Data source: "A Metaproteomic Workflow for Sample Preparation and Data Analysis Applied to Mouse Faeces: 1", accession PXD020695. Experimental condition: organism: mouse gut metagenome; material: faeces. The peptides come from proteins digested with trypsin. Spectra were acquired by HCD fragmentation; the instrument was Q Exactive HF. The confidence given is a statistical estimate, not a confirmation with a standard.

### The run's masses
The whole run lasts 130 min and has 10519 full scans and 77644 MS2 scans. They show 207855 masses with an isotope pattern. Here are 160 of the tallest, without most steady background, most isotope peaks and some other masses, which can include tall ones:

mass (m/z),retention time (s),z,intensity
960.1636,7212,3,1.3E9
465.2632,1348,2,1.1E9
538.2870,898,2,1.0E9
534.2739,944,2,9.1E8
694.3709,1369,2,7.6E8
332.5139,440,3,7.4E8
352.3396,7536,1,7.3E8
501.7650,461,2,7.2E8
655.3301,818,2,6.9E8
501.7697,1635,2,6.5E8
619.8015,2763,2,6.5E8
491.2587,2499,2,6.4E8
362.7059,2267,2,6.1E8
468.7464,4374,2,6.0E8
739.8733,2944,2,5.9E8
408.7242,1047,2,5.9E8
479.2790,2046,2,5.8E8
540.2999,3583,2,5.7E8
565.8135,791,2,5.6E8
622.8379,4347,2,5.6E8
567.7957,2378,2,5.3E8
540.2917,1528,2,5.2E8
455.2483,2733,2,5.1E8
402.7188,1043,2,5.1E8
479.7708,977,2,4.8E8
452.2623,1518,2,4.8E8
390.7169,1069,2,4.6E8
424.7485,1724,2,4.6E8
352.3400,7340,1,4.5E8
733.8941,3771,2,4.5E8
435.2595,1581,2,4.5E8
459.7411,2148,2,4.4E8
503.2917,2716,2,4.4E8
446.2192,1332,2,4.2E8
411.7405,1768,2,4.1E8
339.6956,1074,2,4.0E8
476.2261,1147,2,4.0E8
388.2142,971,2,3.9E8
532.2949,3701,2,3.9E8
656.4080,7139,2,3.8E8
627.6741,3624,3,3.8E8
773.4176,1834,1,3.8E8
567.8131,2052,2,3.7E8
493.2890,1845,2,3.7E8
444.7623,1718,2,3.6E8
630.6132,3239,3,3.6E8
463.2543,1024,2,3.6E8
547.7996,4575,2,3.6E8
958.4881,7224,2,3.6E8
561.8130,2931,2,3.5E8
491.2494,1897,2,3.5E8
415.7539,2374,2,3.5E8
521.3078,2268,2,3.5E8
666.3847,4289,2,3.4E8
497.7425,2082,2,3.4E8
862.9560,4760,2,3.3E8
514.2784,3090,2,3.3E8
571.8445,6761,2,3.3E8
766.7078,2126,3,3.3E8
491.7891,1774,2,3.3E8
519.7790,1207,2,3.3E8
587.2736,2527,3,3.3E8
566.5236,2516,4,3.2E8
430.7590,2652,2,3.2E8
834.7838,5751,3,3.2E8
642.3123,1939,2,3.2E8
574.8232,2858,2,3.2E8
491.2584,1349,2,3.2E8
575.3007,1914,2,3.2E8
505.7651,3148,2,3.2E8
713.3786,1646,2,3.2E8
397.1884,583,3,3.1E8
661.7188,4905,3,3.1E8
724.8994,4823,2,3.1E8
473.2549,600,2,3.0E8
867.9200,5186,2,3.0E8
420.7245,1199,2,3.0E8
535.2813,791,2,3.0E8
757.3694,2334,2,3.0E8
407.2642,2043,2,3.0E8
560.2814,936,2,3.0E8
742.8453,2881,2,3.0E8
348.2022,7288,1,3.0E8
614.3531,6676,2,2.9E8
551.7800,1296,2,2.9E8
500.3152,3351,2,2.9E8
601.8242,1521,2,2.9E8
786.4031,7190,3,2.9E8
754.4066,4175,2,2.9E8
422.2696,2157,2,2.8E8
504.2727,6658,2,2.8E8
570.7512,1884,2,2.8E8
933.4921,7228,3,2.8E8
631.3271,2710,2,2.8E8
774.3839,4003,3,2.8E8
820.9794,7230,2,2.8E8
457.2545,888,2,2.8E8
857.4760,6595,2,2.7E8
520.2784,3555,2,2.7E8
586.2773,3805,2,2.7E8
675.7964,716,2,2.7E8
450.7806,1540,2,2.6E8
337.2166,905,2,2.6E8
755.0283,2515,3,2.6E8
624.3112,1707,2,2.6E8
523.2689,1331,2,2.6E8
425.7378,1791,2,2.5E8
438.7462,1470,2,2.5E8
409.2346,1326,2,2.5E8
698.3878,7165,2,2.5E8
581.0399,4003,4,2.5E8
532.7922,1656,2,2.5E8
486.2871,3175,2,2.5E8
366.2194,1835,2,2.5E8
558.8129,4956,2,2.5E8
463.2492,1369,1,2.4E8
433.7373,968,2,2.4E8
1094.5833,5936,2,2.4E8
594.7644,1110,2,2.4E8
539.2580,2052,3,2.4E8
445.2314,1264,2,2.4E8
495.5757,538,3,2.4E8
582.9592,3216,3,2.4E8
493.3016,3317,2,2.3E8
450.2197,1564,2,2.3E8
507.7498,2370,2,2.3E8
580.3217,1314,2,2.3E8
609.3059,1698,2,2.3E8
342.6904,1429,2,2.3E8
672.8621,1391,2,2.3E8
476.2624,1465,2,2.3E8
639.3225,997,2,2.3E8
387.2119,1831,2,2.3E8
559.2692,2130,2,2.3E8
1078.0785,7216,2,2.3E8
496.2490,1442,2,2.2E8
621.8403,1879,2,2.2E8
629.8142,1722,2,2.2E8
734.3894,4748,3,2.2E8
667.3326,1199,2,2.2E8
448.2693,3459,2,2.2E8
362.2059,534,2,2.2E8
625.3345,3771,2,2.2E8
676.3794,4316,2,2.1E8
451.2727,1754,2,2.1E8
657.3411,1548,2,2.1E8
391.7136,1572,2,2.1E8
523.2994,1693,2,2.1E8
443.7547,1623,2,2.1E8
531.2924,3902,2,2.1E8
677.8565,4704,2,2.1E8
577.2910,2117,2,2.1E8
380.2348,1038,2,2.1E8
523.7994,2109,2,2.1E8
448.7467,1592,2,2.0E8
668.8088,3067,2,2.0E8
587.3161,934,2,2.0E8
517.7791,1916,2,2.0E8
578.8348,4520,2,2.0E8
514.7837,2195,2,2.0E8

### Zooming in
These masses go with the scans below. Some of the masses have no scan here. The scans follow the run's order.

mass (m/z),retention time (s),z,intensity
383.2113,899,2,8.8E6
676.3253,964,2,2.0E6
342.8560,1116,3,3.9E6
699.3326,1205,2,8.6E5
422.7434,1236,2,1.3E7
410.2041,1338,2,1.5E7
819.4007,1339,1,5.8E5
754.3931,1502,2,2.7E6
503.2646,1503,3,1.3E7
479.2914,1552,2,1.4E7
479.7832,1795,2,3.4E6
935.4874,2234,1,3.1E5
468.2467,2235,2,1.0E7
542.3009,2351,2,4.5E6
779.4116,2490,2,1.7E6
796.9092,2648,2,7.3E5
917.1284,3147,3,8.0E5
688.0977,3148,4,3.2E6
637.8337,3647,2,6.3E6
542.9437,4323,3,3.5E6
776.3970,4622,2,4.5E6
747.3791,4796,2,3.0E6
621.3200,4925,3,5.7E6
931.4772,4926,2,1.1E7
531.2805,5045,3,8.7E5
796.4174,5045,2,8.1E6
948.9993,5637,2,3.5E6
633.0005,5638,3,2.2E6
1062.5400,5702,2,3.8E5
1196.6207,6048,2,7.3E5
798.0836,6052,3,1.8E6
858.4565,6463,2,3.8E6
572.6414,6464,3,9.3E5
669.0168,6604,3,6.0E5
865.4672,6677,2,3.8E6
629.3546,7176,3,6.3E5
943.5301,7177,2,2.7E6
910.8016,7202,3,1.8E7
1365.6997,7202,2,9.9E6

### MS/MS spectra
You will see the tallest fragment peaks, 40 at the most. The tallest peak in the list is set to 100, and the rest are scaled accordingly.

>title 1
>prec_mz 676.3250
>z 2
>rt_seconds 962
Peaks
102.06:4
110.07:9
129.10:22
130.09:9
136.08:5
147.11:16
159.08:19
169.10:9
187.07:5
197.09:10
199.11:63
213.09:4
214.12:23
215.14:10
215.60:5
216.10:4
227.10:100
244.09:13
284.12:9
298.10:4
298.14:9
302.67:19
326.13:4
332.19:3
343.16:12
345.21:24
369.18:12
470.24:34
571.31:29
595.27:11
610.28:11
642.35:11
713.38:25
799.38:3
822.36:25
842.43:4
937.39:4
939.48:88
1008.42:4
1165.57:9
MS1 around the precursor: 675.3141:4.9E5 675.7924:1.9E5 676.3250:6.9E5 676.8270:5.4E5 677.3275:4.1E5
Top hit: DAPEPEAAPEPTK [secure, 99%]
Peak assignments: y1 +K 147.11, y3 +PT 345.21, y5 +PE 571.31, y6 +A 642.35, y7 +A 713.38, y8 +E 842.43, y9 +P 939.48, y9(2+) 470.24, y11 +PE 1165.57, b2 +DA 187.07, b3 +P 284.12, y1-H2O 129.10, y1-NH3 130.09, a2 159.08, internal-AP 169.10, internal-PT 199.11, internal-PE 227.10, internal-APE 298.14, internal-PEAA 369.18, internal-PEPEAA 595.27, immonium E 102.06

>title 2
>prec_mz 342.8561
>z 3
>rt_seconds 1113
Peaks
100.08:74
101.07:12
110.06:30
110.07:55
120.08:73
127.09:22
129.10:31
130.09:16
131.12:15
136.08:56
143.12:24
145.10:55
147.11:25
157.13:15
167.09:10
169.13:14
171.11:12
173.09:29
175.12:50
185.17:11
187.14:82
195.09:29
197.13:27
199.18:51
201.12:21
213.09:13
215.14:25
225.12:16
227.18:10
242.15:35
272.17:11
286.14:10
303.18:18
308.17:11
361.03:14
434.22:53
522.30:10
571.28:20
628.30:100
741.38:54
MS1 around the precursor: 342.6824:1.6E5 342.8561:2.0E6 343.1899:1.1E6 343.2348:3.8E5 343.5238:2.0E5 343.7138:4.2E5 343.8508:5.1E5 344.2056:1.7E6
Top hit: ATILGHMQR [secure, 99%]
Peak assignments: y1 +R 175.12, y2 +Q 303.18, y3 +M 434.22, y4 +H 571.28, y4(2+) 286.14, y5 +G 628.30, y6 +L 741.38, b2 +AT 173.09, a2 145.10, internal-LGH 308.17, immonium Q 101.07, immonium H 110.07

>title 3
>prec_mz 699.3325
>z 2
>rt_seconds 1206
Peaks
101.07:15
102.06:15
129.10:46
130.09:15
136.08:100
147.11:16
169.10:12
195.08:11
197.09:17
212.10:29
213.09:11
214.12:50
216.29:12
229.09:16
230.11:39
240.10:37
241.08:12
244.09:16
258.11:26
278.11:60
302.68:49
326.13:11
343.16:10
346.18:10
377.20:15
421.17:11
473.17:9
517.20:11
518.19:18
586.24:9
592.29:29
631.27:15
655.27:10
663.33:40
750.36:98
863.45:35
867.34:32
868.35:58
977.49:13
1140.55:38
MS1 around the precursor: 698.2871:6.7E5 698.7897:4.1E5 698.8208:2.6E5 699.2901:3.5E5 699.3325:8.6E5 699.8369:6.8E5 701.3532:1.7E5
Top hit: QEYNISASGATEK [secure, 99%]
Peak assignments: y1 +K 147.11, y3 +TE 377.20, y6 +SGA 592.29, y7 +A 663.33, y8 +S 750.36, y9 +I 863.45, y10 +N 977.49, y11 +Y 1140.55, b2 +QE 258.11, b3 +Y 421.17, y1-H2O 129.10, y1-NH3 130.09, b2-H2O 240.10, b2-NH3 241.08, b4-H2O 517.20, b4-NH3 518.19, b5-NH3 631.27, a1 101.07, a2 230.11, internal-YN 278.11, immonium E 102.06, immonium Y 136.08

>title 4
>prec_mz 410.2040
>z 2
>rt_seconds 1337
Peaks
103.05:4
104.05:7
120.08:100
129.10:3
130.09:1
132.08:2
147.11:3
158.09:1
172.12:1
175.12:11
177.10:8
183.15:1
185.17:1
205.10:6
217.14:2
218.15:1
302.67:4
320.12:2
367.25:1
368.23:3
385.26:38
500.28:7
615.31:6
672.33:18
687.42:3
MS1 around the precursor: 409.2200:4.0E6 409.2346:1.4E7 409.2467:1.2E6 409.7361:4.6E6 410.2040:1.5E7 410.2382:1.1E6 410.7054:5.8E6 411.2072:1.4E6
Top hit: FGDN[Deamidated]PIR [secure, 99%]
Peak assignments: y1 +R 175.12, y3 +PI 385.26, y4 +N[Deamidated] 500.28, y5 +D 615.31, y6 +G 672.33, b2 +FG 205.10, b3 +D 320.12, y1-NH3 158.09, y3-H2O 367.25, y3-NH3 368.23, a2 177.10, immonium F 120.08

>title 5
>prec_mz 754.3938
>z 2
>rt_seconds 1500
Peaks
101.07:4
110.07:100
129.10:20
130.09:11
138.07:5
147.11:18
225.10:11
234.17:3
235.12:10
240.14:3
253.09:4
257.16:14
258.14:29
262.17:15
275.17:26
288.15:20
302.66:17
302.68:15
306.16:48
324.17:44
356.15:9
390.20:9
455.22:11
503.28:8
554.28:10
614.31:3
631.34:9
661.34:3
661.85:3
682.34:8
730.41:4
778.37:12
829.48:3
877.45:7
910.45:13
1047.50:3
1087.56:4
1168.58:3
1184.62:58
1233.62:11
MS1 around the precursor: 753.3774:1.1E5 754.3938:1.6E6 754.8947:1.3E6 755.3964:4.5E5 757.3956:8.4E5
Top hit: VSHPEEVVQLDQK [secure, 99%]
Peak assignments: y1 +K 147.11, y2 +Q 275.17, y3 +D 390.20, y4 +L 503.28, y5 +Q 631.34, y6 +V 730.41, y7 +V 829.48, y9 +EE 1087.56, y10 +P 1184.62, y11(2+) +H 661.34, b3 +VSH 324.17, b7 778.37, b8 +V 877.45, b11 +QLD 1233.62, y1-H2O 129.10, y1-NH3 130.09, y2-H2O 257.16, y2-NH3 258.14, y5-NH3 614.31, b3-H2O 306.16, internal-SH 225.10, internal-HP 235.12, internal-PEE 356.15, internal-PEEV 455.22, internal-PEEVV 554.28, internal-PEEVVQ 682.34, immonium Q 101.07, immonium H 110.07

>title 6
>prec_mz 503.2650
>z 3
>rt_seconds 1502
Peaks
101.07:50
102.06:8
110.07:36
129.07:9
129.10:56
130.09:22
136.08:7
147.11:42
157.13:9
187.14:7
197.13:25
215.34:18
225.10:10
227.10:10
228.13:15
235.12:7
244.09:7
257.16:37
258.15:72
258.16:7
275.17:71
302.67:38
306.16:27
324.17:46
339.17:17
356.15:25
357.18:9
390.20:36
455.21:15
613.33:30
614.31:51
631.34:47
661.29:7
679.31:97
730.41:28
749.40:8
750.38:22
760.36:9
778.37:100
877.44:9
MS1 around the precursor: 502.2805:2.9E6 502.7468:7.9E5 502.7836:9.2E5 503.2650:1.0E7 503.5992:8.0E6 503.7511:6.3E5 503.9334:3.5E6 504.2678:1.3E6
The same neutral mass as scan 5, in a different charge state and at about the same time. Shared peaks include scan 5's b3, b7, b8, y1, y2, y3, y5 and y6.
Top hit: VSHPEEVVQLDQK [secure, 99%]
Peak assignments: y1 +K 147.11, y2 +Q 275.17, y3 +D 390.20, y5 +QL 631.34, y6 +V 730.41, b3 +VSH 324.17, b6 +PEE 679.31, b7 +V 778.37, b8 +V 877.44, y1-H2O 129.10, y1-NH3 130.09, y2-H2O 257.16, y2-NH3 258.15, y5-H2O 613.33, y5-NH3 614.31, b3-H2O 306.16, b6-H2O 661.29, b7-H2O 760.36, a7 750.38, internal-SH 225.10, internal-PE 227.10, internal-VQ 228.13, internal-HP 235.12, internal-DQ 244.09, internal-PEE 356.15, internal-QLD 357.18, internal-PEEV 455.21, immonium Q 101.07, immonium E 102.06, immonium H 110.07

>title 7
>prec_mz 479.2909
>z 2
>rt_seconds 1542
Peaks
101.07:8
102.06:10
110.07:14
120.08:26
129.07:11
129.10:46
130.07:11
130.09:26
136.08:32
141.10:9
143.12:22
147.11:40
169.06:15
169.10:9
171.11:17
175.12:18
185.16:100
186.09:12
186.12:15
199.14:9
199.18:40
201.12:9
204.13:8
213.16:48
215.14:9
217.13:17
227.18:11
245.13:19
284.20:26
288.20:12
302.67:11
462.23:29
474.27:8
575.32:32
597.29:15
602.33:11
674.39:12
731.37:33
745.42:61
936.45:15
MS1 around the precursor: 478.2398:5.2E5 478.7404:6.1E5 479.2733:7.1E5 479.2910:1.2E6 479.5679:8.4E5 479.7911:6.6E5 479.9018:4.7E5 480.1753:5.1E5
Top hit: IVAVLGSNGK [secure, 99%]
Peak assignments: y1 +K 147.11, y2 +G 204.13, y5 +GSN 462.23, y6 +L 575.32, y7 +V 674.39, y8 +A 745.42, b2 +IV 213.16, b3 +A 284.20, y1-H2O 129.10, y1-NH3 130.09, y2-H2O 186.12, a2 185.16, internal-VA-CO 143.12, internal-VA 171.11

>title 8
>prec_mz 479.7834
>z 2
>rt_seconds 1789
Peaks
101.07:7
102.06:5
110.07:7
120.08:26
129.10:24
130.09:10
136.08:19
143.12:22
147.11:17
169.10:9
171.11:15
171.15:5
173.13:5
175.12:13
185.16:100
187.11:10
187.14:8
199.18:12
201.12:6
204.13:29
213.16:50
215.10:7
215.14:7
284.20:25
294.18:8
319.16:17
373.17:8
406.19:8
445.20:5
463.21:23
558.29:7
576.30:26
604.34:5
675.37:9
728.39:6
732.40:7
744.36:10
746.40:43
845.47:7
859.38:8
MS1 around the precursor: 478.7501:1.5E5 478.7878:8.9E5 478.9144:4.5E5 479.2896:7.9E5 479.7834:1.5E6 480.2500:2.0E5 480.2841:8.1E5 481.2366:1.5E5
Against scan 7, this peptide measures about 0.98 Da heavier. The peaks in common include that scan's b2, b3, y1 and y2. Moved by the same mass: scan 7's y5 to 463.21, y6 to 576.30, y7 to 675.37, y8 to 746.40.
Top hit: IVAVLGSN[Deamidated]GK [secure, 99%]
Peak assignments: y1 +K 147.11, y2 +G 204.13, y3 +N[Deamidated] 319.16, y4 +S 406.19, y5 +G 463.21, y6 +L 576.30, y7 +V 675.37, y8 +A 746.40, y9 +V 845.47, b2 +IV 213.16, b3 +A 284.20, y1-H2O 129.10, y1-NH3 130.09, y2-NH3 187.11, y5-H2O 445.20, y6-H2O 558.29, y8-H2O 728.39, a2 185.16, internal-VA-CO 143.12, internal-VA 171.11, internal-LGSN[Deamidated] 373.17

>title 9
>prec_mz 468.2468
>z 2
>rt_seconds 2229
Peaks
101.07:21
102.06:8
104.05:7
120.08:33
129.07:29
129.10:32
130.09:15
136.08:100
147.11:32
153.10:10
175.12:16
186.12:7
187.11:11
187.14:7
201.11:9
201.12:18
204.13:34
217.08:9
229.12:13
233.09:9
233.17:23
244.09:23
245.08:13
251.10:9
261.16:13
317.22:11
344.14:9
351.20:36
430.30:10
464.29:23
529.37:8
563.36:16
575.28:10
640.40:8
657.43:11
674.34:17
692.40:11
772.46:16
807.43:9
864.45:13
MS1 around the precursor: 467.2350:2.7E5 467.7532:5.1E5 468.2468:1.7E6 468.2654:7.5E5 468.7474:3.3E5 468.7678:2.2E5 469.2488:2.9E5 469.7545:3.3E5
Top hit: AGDEVLFGK [secure, 99%]
Peak assignments: y1 +K 147.11, y2 +G 204.13, y3 +F 351.20, y4 +L 464.29, y5 +V 563.36, y6 +E 692.40, y7 +D 807.43, y8 +G 864.45, b2 +AG 129.07, b3 +D 244.09, y1-H2O 129.10, y1-NH3 130.09, y2-H2O 186.12, y2-NH3 187.11, a2 101.07, internal-EV-CO 201.12, internal-DE-CO 217.08, internal-EV 229.12, internal-LF-CO 233.17, internal-DE 245.08, internal-LF 261.16, internal-DEV 344.14, immonium E 102.06, immonium F 120.08

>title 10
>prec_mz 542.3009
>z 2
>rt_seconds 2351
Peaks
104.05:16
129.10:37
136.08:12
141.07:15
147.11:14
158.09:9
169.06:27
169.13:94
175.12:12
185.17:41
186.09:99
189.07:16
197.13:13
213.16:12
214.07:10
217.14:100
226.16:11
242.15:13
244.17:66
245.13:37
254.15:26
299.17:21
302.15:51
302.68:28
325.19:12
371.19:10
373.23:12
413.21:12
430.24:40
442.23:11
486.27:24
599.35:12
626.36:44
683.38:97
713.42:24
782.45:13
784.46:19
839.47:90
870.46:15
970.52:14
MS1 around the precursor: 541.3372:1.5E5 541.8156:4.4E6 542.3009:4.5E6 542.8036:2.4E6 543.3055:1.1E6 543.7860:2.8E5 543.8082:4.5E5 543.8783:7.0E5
Top hit: IMGVGPVPASR [probable, 90%]
Peak assignments: y1 +R 175.12, y4 +PAS 430.24, y6 +PV 626.36, y7 +G 683.38, y8 +V 782.45, y9 +G 839.47, y10 +M 970.52, b2 +IM 245.13, b3 +G 302.15, y1-NH3 158.09, y4-NH3 413.21, a2 217.14, internal-PV-CO 169.13, internal-MG 189.07, internal-PV 197.13, internal-VGP 254.15, immonium M 104.05

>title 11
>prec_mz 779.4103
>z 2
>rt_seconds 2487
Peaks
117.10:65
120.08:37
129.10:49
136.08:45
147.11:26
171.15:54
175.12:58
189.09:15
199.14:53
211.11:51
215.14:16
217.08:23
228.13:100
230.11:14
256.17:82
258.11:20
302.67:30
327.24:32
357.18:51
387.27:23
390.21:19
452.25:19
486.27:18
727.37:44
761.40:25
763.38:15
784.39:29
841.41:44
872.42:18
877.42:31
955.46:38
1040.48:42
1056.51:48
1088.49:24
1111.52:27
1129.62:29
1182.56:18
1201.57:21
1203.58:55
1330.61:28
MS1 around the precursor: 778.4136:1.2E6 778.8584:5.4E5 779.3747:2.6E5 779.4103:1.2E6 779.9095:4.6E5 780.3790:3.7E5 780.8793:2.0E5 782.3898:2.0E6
Top hit: VVGVFTNGGPPETQR [secure, 99%]
Peak assignments: y1 +R 175.12, y6 727.37, y7 +G 784.39, y8 +G 841.41, y9 +N 955.46, y10 +T 1056.51, y11 +F 1203.58, b2 +VV 199.14, b3 +G 256.17, a2 171.15, immonium F 120.08

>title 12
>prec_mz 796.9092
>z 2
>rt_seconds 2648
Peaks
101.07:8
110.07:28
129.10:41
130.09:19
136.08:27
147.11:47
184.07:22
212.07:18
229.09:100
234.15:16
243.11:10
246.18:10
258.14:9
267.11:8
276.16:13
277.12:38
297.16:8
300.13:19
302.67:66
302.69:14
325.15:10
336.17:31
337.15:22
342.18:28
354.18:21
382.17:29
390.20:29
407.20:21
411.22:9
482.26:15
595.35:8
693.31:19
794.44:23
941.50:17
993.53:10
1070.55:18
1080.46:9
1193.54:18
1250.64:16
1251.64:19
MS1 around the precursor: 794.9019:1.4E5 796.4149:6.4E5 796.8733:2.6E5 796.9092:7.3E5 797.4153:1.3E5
Top hit: NNIEQAQAQIATYK picked at isotope +1 [secure, 99%]
Peak assignments: y1 +K 147.11, y3 +TY 411.22, y4 +A 482.26, y5 +I 595.35, y7 +AQ 794.44, y9 +AQ 993.53, y11 +EQ 1250.64, b2 +NN 229.09, b3 +I 342.18, y1-H2O 129.10, y1-NH3 130.09, b2-NH3 212.07, b3-NH3 325.15, immonium Q 101.07, immonium Y 136.08, y11 isotope 1251.64

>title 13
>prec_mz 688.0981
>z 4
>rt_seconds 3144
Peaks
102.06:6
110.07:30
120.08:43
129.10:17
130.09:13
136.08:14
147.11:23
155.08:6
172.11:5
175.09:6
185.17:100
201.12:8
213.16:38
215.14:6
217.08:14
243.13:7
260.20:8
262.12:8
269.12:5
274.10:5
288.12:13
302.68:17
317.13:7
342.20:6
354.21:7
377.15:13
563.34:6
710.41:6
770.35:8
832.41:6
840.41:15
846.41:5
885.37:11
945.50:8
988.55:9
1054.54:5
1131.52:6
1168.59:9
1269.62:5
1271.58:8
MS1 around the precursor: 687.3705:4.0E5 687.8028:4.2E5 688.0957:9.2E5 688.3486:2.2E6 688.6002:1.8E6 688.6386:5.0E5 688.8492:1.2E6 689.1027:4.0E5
Top hit: VLEVSTDRDLSQHTNSGEAFTTTIK [probable, 90%]
Peak assignments: y1 +K 147.11, y2 +I 260.20, y5 +TTT 563.34, y6 +F 710.41, y10 1054.54, y11 +N 1168.59, y12 +T 1269.62, y23(3+) 846.41, b2 +VL 213.16, b3 +E 342.20, y1-H2O 129.10, y1-NH3 130.09, a2 185.17, internal-LS 201.12, internal-TI 215.14, internal-TD 217.08, internal-LE 243.13, internal-SGE 274.10, immonium E 102.06, immonium H 110.07, immonium F 120.08

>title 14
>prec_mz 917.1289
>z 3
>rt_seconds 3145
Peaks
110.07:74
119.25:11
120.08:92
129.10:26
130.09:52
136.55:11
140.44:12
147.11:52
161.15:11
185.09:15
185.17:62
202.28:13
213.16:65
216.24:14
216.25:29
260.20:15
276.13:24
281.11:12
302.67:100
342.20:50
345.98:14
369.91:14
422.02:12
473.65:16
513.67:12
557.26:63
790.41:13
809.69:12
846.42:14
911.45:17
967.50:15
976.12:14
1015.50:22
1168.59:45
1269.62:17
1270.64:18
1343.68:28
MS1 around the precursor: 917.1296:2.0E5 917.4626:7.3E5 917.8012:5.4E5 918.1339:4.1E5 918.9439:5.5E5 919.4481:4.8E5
Same neutral mass as scan 13, at another charge and at about the same time. Shared peaks include scan 13's b2, b3, y1, y2, y11 and y12.
Top hit: VLEVSTDRDLSQHTNSGEAFTTTIK [probable, 90%]
Peak assignments: y1 +K 147.11, y2 +I 260.20, y9 967.50, y11 +NS 1168.59, y12 +T 1269.62, b2 +VL 213.16, b3 +E 342.20, b9 1015.50, b12 +LSQ 1343.68, y1-H2O 129.10, y1-NH3 130.09, a2 185.17, parent-NH3(3+) 911.45, immonium H 110.07, immonium F 120.08

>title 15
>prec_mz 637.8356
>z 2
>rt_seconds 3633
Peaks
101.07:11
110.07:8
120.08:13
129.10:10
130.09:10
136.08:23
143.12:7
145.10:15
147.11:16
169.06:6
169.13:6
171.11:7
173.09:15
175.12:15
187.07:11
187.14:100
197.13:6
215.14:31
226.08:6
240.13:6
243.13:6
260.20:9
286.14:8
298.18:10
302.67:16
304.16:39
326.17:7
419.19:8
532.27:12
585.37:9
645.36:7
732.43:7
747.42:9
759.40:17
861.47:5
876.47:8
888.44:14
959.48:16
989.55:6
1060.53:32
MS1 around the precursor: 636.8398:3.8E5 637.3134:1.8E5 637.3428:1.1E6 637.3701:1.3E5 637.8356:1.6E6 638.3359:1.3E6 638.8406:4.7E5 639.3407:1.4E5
Top hit: TLTAENILDER [secure, 99%]
Peak assignments: y1 +R 175.12, y2 +E 304.16, y3 +D 419.19, y4 +L 532.27, y5 +I 645.36, y6 +N 759.40, y7 +E 888.44, y8 +A 959.48, y9 +T 1060.53, b2 +TL 215.14, b2-H2O 197.13, b3-H2O 298.18, a2 187.14, internal-TA-CO 145.10, internal-TA 173.09

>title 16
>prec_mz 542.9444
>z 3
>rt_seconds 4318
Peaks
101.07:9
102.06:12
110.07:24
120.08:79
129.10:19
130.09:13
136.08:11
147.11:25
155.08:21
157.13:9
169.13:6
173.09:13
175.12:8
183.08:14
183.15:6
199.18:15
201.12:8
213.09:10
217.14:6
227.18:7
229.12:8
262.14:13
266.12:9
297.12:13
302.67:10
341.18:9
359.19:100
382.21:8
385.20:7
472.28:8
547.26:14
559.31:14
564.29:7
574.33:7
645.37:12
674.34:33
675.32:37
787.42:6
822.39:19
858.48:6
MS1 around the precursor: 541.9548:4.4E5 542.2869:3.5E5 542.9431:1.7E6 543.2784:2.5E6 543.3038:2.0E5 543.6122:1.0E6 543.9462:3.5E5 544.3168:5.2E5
Top hit: EANIHQFIDSLPDK [secure, 99%]
Peak assignments: y1 +K 147.11, y2 +D 262.14, y3 +P 359.19, y4 +L 472.28, y5 +S 559.31, y6 +D 674.34, y7 +I 787.42, y1-H2O 129.10, y1-NH3 130.09, y3-H2O 341.18, b2-H2O 183.08, b3-H2O 297.12, b5-H2O 547.26, b6-H2O 675.32, b7-H2O 822.39, a1 102.06, a2 173.09, internal-SL 201.12, internal-PD 213.09, internal-ID 229.12, internal-HQ 266.12, immonium Q 101.07, immonium H 110.07, immonium F 120.08

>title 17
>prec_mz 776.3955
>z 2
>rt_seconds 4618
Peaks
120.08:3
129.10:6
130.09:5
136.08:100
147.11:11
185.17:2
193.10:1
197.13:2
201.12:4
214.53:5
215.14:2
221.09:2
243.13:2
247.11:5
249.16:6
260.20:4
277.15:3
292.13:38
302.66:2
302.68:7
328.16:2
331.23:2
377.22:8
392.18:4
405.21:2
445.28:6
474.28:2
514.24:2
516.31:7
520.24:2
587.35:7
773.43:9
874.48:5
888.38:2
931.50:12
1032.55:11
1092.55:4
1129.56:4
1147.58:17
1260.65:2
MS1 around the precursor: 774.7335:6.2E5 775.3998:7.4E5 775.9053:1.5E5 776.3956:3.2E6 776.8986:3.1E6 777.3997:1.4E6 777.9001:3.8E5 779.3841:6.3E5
Top hit: AGYLDTGTWAANAIK [secure, 99%]
Peak assignments: y1 +K 147.11, y2 +I 260.20, y3 +A 331.23, y4 +N 445.28, y5 +A 516.31, y6 +A 587.35, y7 +W 773.43, y8 +T 874.48, y9 +G 931.50, y10 +T 1032.55, y11 +D 1147.58, y12 +L 1260.65, b3 +AGY 292.13, b4 +L 405.21, b5 +D 520.24, y1-H2O 129.10, y1-NH3 130.09, y11-H2O 1129.56, a4 377.22, internal-GY-CO 193.10, internal-GY 221.09, internal-YL-CO 249.16, internal-YL 277.15, internal-AANA 328.16, internal-YLD 392.18, immonium Y 136.08

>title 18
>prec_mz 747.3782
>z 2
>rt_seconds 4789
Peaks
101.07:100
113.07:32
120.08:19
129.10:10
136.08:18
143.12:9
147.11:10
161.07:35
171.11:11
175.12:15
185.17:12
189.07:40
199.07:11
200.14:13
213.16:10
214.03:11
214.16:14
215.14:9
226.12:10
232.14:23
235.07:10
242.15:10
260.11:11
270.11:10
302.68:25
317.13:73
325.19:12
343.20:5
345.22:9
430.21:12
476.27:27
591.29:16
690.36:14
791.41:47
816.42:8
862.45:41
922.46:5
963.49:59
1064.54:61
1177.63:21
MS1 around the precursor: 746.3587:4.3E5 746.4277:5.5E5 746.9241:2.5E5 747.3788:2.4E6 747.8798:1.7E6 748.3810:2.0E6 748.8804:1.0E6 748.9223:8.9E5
Top hit: GMQLTTATVDMLGR [secure, 99%]
Peak assignments: y1 +R 175.12, y2 +G 232.14, y3 +L 345.22, y4 +M 476.27, y5 +D 591.29, y6 +V 690.36, y7 +T 791.41, y8 +A 862.45, y9 +T 963.49, y10 +T 1064.54, y11 +L 1177.63, b2 +GM 189.07, b3 +Q 317.13, b4 +L 430.21, a2 161.07, internal-LG-CO 143.12, internal-LG 171.11, internal-QL-CO 214.16, internal-LT 215.14, internal-QL 242.15, internal-MQ 260.11, internal-QLT-H2O 325.19, internal-QLT 343.20, immonium Q 101.07

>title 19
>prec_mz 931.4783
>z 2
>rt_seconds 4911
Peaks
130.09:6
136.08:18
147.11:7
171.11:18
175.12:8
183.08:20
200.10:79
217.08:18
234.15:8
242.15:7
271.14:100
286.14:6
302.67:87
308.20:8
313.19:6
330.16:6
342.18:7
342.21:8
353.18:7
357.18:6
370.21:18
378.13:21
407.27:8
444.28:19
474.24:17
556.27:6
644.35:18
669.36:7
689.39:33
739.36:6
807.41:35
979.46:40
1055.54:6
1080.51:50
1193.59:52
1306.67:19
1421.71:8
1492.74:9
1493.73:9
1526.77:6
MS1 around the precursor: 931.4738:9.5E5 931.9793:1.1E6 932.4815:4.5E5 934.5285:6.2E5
Top hit: AQAVADILTGDYGINANR [secure, 99%]
Peak assignments: y1 +R 175.12, y4 +NAN 474.24, y6 +GI 644.35, y7 +Y 807.41, y9 +GD 979.46, y10 +T 1080.51, y11 +L 1193.59, y12 +I 1306.67, y13 +D 1421.71, y14 +A 1492.74, b2 +AQ 200.10, b3 +A 271.14, b4 +V 370.21, b6 +AD 556.27, b7 +I 669.36, b11 1055.54, b2-NH3 183.08, b4-NH3 353.18, a4 342.21, internal-AV 171.11, internal-AVA 242.15, internal-VAD 286.14, internal-AVAD 357.18, immonium Y 136.08, y14 isotope 1493.73

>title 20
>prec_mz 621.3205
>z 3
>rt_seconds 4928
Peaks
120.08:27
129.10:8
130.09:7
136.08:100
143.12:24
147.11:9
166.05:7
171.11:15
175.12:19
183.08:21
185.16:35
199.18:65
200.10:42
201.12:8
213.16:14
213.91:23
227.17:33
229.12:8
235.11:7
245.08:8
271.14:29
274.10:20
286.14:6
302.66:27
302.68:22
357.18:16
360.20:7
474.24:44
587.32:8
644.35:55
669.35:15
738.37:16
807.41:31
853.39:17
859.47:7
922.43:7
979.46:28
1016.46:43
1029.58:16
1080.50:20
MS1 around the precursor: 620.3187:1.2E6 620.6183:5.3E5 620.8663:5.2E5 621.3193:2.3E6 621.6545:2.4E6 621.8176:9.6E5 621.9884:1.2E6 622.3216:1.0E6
Same neutral mass as scan 19, in a different charge state and at about the same time. The peaks in common include that scan's b3, b7, y1, y4, y6, y7, y9 and y10.
Top hit: AQAVADILTGDYGINANR [secure, 99%]
Peak assignments: y1 +R 175.12, y3 +AN 360.20, y4 +N 474.24, y5 +I 587.32, y6 +G 644.35, y7 +Y 807.41, y8 +D 922.43, y9 +G 979.46, y10 +T 1080.50, b2 +AQ 200.10, b3 +A 271.14, b7 669.35, y14-NH3(2+) 738.37, b2-NH3 183.08, internal-AV-CO 143.12, internal-AV 171.11, internal-IL-CO 199.18, internal-DI-CO 201.12, internal-IL 227.17, internal-DI 229.12, internal-TGD 274.10, internal-VAD 286.14, internal-AVAD 357.18, immonium Y 136.08

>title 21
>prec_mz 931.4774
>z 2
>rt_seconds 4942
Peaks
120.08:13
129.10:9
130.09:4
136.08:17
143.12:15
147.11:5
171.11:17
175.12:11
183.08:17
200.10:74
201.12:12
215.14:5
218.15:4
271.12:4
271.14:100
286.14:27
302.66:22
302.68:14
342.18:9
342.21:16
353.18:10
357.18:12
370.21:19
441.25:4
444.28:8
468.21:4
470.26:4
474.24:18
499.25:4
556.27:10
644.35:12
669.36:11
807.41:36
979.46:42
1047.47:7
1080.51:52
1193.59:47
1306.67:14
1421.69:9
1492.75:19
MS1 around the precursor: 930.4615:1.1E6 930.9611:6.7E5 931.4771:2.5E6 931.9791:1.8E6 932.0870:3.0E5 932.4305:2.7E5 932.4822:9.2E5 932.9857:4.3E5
The same neutral mass as scan 20, at another charge and at about the same time. Recurring here: that scan's b3, b7, y1, y4, y6, y7, y9 and y10.
Top hit: AQAVADILTGDYGINANR [secure, 99%]
Peak assignments: y1 +R 175.12, y4 +NAN 474.24, y6 +GI 644.35, y7 +Y 807.41, y9 +GD 979.46, y10 +T 1080.51, y11 +L 1193.59, y12 +I 1306.67, y13 +D 1421.69, y14 +A 1492.75, b2 +AQ 200.10, b3 +A 271.14, b4 +V 370.21, b5 +A 441.25, b6 +D 556.27, b7 +I 669.36, b2-NH3 183.08, b4-NH3 353.18, a4 342.21, internal-AV-CO 143.12, internal-AV 171.11, internal-LT 215.14, internal-VAD 286.14, internal-AVAD 357.18, immonium Y 136.08

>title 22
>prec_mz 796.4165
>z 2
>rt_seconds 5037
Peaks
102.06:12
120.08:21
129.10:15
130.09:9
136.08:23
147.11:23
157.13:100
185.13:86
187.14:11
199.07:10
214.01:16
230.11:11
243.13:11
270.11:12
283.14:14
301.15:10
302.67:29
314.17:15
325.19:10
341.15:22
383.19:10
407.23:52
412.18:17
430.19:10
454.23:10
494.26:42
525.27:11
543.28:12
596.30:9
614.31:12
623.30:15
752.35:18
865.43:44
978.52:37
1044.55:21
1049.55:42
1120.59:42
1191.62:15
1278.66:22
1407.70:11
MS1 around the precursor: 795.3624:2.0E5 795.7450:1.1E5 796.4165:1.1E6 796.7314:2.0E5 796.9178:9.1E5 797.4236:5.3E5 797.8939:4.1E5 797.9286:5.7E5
Top hit: ALESAAAILEESPYK [secure, 99%]
Peak assignments: y1 +K 147.11, y3 +PY 407.23, y4 +S 494.26, y5 +E 623.30, y6 +E 752.35, y7 +L 865.43, y8 +I 978.52, y9 +A 1049.55, y10 +A 1120.59, y11 +A 1191.62, y12 +S 1278.66, y13 +E 1407.70, b2 +AL 185.13, b3 +E 314.17, b6 +SAA 543.28, b7 +A 614.31, y1-H2O 129.10, y1-NH3 130.09, b4-H2O 383.19, b5-H2O 454.23, b6-H2O 525.27, b7-H2O 596.30, a2 157.13, internal-SAA 230.11, internal-LE 243.13, internal-SAAA 301.15, immonium E 102.06, immonium Y 136.08

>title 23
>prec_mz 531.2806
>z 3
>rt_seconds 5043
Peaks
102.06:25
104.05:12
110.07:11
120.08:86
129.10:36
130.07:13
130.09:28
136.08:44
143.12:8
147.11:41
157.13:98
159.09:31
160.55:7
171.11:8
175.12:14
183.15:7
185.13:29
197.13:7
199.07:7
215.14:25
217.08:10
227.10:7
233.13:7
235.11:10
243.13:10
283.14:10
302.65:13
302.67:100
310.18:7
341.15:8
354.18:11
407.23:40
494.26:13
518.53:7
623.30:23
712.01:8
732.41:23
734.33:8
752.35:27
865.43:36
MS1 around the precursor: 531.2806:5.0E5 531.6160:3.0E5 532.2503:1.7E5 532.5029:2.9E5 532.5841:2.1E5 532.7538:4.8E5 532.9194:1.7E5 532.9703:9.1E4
The same neutral mass as scan 22, at another charge and at about the same time. Shared peaks include that scan's b2, y1, y3, y4, y5, y6 and y7.
Top hit: ALESAAAILEESPYK [secure, 99%]
Peak assignments: y1 +K 147.11, y2 +Y 310.18, y3 +P 407.23, y4 +S 494.26, y5 +E 623.30, y6 +E 752.35, y7 +L 865.43, b2 +AL 185.13, y1-H2O 129.10, y1-NH3 130.09, y6-H2O 734.33, a2 157.13, internal-ES-H2O 199.07, internal-LE-CO 215.14, internal-ES 217.08, internal-LE 243.13, immonium E 102.06, immonium Y 136.08

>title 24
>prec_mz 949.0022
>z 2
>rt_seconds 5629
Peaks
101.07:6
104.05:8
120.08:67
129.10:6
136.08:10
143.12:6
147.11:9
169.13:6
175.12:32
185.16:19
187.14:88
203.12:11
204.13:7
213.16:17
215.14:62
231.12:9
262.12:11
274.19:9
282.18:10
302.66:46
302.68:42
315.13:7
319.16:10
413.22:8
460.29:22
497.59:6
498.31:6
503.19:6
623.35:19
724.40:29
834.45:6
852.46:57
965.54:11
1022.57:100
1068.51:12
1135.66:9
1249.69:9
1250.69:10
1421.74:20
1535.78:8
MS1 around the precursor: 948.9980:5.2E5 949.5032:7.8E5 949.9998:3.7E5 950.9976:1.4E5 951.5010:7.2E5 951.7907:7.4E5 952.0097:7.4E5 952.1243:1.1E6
Top hit: TLFNGDNLGLQTYSVVR [probable, 90%]
Peak assignments: y1 +R 175.12, y2 +V 274.19, y4 +SV 460.29, y5 +Y 623.35, y6 +T 724.40, y7 +Q 852.46, y8 +L 965.54, y9 +G 1022.57, y10 +L 1135.66, y11 +N 1249.69, y13 +GD 1421.74, y14 +N 1535.78, b2 +TL 215.14, y7-H2O 834.45, a2 187.14, internal-FN 262.12, immonium Q 101.07, immonium F 120.08, immonium Y 136.08, y11 isotope 1250.69

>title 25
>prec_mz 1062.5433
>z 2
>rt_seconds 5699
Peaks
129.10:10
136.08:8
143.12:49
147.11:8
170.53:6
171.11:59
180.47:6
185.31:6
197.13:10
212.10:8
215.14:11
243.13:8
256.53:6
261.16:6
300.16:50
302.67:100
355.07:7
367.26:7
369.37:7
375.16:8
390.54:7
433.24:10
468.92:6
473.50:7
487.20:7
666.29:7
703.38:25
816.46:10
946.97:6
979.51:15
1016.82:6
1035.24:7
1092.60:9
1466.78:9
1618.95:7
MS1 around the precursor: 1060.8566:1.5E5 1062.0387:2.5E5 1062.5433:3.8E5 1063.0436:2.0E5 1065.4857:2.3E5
Top hit: GLEIEDPNYLYLGNVTANK picked at isotope +1 [secure, 99%]
Peak assignments: y1 +K 147.11, y2 +N 261.16, y4 +TA 433.24, y7 +GNV 703.38, y8 +L 816.46, y9 +Y 979.51, y10 +L 1092.60, b2 +GL 171.11, b3 +E 300.16, y1-H2O 129.10, a2 143.12, internal-PN 212.10, internal-LE-CO 215.14, internal-LE 243.13, internal-PNY 375.16, internal-EIED 487.20, immonium Y 136.08

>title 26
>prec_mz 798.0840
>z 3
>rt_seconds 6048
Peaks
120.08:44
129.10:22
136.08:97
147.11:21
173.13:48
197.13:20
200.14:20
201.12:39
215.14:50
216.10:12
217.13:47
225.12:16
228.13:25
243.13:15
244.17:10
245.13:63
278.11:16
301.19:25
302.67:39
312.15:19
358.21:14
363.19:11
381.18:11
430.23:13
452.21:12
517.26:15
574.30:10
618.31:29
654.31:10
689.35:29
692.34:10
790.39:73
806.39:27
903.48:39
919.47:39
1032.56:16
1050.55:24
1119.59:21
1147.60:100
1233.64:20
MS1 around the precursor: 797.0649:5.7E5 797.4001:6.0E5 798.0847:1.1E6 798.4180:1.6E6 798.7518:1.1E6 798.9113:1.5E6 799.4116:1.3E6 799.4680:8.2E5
Top hit: ELSSATTTNINLPFITATSEGPK [secure, 99%]
Peak assignments: y1 +K 147.11, y2 +P 244.17, y3 +G 301.19, y4 +E 430.23, y5 +S 517.26, y6 +T 618.31, y7 +A 689.35, y8 +T 790.39, y9 +I 903.48, y10 +F 1050.55, y11 +P 1147.60, y11(2+) 574.30, b2 +EL 243.13, y1-H2O 129.10, b2-H2O 225.12, b3-H2O 312.15, a2 215.14, internal-LS-CO 173.13, internal-NI-CO 200.14, internal-LS 201.12, internal-TN 216.10, internal-PF-CO 217.13, internal-NI 228.13, internal-PF 245.13, internal-LPF 358.21, immonium F 120.08

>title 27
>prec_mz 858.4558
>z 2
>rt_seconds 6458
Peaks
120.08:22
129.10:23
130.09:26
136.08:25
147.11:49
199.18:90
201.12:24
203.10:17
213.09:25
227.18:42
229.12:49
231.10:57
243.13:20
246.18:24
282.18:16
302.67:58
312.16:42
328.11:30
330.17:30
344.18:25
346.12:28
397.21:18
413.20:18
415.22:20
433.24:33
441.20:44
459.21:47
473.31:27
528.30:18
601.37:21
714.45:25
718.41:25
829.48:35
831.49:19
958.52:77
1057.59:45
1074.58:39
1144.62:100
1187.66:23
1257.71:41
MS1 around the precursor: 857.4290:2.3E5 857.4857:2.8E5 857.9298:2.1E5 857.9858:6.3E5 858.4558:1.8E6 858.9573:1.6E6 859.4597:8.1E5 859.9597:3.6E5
Top hit: LDTELSVEDLQNLVK [secure, 99%]
Peak assignments: y1 +K 147.11, y2 +V 246.18, y4 +NL 473.31, y5 +Q 601.37, y6 +L 714.45, y7 +D 829.48, y8 +E 958.52, y9 +V 1057.59, y10 +S 1144.62, y11 +L 1257.71, b2 +LD 229.12, b3 +T 330.17, b4 +E 459.21, y1-H2O 129.10, y1-NH3 130.09, b3-H2O 312.16, b4-H2O 441.20, a2 201.12, internal-TE-CO 203.10, internal-TE-H2O 213.09, internal-TE 231.10, internal-EL 243.13, internal-DTE-H2O 328.11, internal-TEL 344.18, internal-DTE 346.12

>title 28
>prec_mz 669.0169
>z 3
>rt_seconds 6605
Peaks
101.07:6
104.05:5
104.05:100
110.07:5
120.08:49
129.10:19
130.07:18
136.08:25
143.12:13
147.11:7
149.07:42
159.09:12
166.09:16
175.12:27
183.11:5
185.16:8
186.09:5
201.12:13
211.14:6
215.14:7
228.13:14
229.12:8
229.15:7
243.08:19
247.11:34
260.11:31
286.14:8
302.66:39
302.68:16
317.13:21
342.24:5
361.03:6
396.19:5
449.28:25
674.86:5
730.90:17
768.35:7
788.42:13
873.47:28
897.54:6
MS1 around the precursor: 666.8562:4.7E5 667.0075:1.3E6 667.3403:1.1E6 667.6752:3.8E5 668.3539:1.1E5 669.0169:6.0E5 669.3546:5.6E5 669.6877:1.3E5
Top hit: MQGLDISFTDIRPGWIR [probable, 90%]
Peak assignments: y1 +R 175.12, y7 897.54, y7(2+) 449.28, y12(2+) 730.90, y13(2+) +D 788.42, y15(2+) +GL 873.47, b2 +MQ 260.11, b3 +G 317.13, b2-NH3 243.08, internal-IS-H2O 183.11, internal-QG 186.09, internal-IS 201.12, internal-LD 229.12, internal-GLD 286.14, immonium Q 101.07, immonium M 104.05, immonium F 120.08, immonium W 159.09

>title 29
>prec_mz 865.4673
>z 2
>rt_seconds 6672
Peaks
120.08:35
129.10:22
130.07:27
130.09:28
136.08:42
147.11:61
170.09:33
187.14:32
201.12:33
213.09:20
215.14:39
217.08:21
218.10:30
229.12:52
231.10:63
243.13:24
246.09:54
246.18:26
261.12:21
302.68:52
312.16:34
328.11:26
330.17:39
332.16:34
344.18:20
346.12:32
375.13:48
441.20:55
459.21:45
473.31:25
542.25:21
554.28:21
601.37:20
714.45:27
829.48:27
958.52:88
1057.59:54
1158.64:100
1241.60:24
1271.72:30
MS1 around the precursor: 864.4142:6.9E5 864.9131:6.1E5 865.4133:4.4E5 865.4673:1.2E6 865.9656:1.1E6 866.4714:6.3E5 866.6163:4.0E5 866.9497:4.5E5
Top hit: none found

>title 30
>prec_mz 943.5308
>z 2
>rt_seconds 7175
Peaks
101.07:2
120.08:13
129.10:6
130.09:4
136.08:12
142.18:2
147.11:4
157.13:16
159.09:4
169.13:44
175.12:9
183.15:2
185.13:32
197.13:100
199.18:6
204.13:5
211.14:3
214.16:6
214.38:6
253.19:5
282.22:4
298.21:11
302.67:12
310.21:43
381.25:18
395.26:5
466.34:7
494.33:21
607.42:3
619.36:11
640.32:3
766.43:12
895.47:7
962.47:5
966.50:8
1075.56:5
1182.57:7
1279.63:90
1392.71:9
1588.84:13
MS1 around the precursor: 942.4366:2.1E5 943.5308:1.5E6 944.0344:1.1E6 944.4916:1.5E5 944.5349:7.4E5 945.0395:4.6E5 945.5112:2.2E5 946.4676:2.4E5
Top hit: ALIPVLPSEAEFPYAIR [secure, 99%]
Peak assignments: y1 +R 175.12, y5 619.36, y6 +F 766.43, y7 +E 895.47, y8 +A 966.50, y10 +SE 1182.57, y11 +P 1279.63, y11(2+) 640.32, y12 +L 1392.71, y14 +PV 1588.84, b2 +AL 185.13, b3 +I 298.21, b4 +P 395.26, b5 +V 494.33, b6 +L 607.42, a2 157.13, a5 466.34, internal-PV-CO 169.13, internal-IP-CO 183.15, internal-PV 197.13, internal-IP 211.14, internal-IPV 310.21, immonium F 120.08, immonium Y 136.08

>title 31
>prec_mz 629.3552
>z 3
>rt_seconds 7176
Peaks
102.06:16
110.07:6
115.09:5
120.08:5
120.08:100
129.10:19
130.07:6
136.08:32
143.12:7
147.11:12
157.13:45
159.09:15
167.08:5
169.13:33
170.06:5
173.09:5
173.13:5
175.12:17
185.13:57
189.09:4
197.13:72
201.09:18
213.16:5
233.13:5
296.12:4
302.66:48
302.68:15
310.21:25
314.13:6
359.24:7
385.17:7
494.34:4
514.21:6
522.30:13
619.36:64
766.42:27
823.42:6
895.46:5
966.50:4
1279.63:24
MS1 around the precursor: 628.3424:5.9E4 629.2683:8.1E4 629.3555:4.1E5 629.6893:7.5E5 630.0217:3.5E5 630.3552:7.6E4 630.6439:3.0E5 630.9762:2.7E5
Same neutral mass as scan 30, in a different charge state and at about the same time. The peaks in common include that scan's b2, b5, y1, y5, y6, y7, y8 and y11.
Top hit: ALIPVLPSEAEFPYAIR [secure, 99%]
Peak assignments: y1 +R 175.12, y3 +AI 359.24, y4 +Y 522.30, y5 +P 619.36, y6 +F 766.42, y7 +E 895.46, y8 +A 966.50, y11 +PSE 1279.63, b2 +AL 185.13, b5 +IPV 494.34, a2 157.13, internal-PV-CO 169.13, internal-EA-CO 173.09, internal-PV 197.13, internal-EA 201.09, internal-VL 213.16, internal-PSE-H2O 296.12, internal-IPV 310.21, internal-PSE 314.13, internal-PSEA 385.17, internal-PSEAE 514.21, immonium E 102.06, immonium F 120.08, immonium Y 136.08

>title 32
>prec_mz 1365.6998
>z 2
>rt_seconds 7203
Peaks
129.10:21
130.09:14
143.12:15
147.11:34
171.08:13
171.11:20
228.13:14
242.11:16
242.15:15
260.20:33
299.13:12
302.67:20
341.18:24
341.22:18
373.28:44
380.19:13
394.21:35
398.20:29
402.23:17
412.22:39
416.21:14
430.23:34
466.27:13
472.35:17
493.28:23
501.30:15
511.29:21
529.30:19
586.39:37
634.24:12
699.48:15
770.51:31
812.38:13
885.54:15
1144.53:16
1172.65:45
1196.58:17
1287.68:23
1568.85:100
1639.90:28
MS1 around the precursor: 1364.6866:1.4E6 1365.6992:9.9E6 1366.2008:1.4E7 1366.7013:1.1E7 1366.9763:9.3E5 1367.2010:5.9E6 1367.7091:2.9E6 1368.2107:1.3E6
Top hit: GLSTAVGDEGGFAPALDGTEDALNVIIK [secure, 99%]
Peak assignments: y1 +K 147.11, y2 +I 260.20, y3 +I 373.28, y4 +V 472.35, y5 +N 586.39, y6 +L 699.48, y7 +A 770.51, y8 +D 885.54, y11 +GTE 1172.65, y12 +D 1287.68, y15 +PAL 1568.85, y16 +A 1639.90, b2 +GL 171.11, b5 +STA 430.23, b6 +V 529.30, y1-H2O 129.10, y1-NH3 130.09, b4-H2O 341.18, b5-H2O 412.22, b6-H2O 511.29, b9-H2O 812.38, b13-H2O 1144.53, a2 143.12, a5 402.23, a6 501.30, internal-LN 228.13

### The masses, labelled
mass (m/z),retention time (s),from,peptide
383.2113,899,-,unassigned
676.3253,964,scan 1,DAPEPEAAPEPTK
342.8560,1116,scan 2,ATILGHMQR
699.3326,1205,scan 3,QEYNISASGATEK
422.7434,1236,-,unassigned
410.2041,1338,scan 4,FGDN[Deamidated]PIR
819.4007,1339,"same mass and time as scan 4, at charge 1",FGDN[Deamidated]PIR
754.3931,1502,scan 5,VSHPEEVVQLDQK
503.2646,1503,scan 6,VSHPEEVVQLDQK
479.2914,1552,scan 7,IVAVLGSNGK
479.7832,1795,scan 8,IVAVLGSN[Deamidated]GK
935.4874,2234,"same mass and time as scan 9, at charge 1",AGDEVLFGK
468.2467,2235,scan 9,AGDEVLFGK
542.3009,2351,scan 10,IMGVGPVPASR
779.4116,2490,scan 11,VVGVFTNGGPPETQR
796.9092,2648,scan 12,NNIEQAQAQIATYK picked at isotope +1
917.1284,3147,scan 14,VLEVSTDRDLSQHTNSGEAFTTTIK
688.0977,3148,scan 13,VLEVSTDRDLSQHTNSGEAFTTTIK
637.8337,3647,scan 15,TLTAENILDER
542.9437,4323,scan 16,EANIHQFIDSLPDK
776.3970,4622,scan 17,AGYLDTGTWAANAIK
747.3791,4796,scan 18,GMQLTTATVDMLGR
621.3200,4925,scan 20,AQAVADILTGDYGINANR
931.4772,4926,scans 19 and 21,AQAVADILTGDYGINANR
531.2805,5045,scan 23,ALESAAAILEESPYK
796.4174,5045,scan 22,ALESAAAILEESPYK
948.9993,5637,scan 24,TLFNGDNLGLQTYSVVR
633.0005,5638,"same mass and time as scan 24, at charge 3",TLFNGDNLGLQTYSVVR
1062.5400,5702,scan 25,GLEIEDPNYLYLGNVTANK picked at isotope +1
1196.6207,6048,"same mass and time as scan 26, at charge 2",ELSSATTTNINLPFITATSEGPK
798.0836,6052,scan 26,ELSSATTTNINLPFITATSEGPK
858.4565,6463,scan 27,LDTELSVEDLQNLVK
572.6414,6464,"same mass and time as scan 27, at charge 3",LDTELSVEDLQNLVK
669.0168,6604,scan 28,MQGLDISFTDIRPGWIR
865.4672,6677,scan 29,unassigned
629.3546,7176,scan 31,ALIPVLPSEAEFPYAIR
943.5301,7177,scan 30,ALIPVLPSEAEFPYAIR
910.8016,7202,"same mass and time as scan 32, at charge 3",GLSTAVGDEGGFAPALDGTEDALNVIIK
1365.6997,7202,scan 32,GLSTAVGDEGGFAPALDGTEDALNVIIK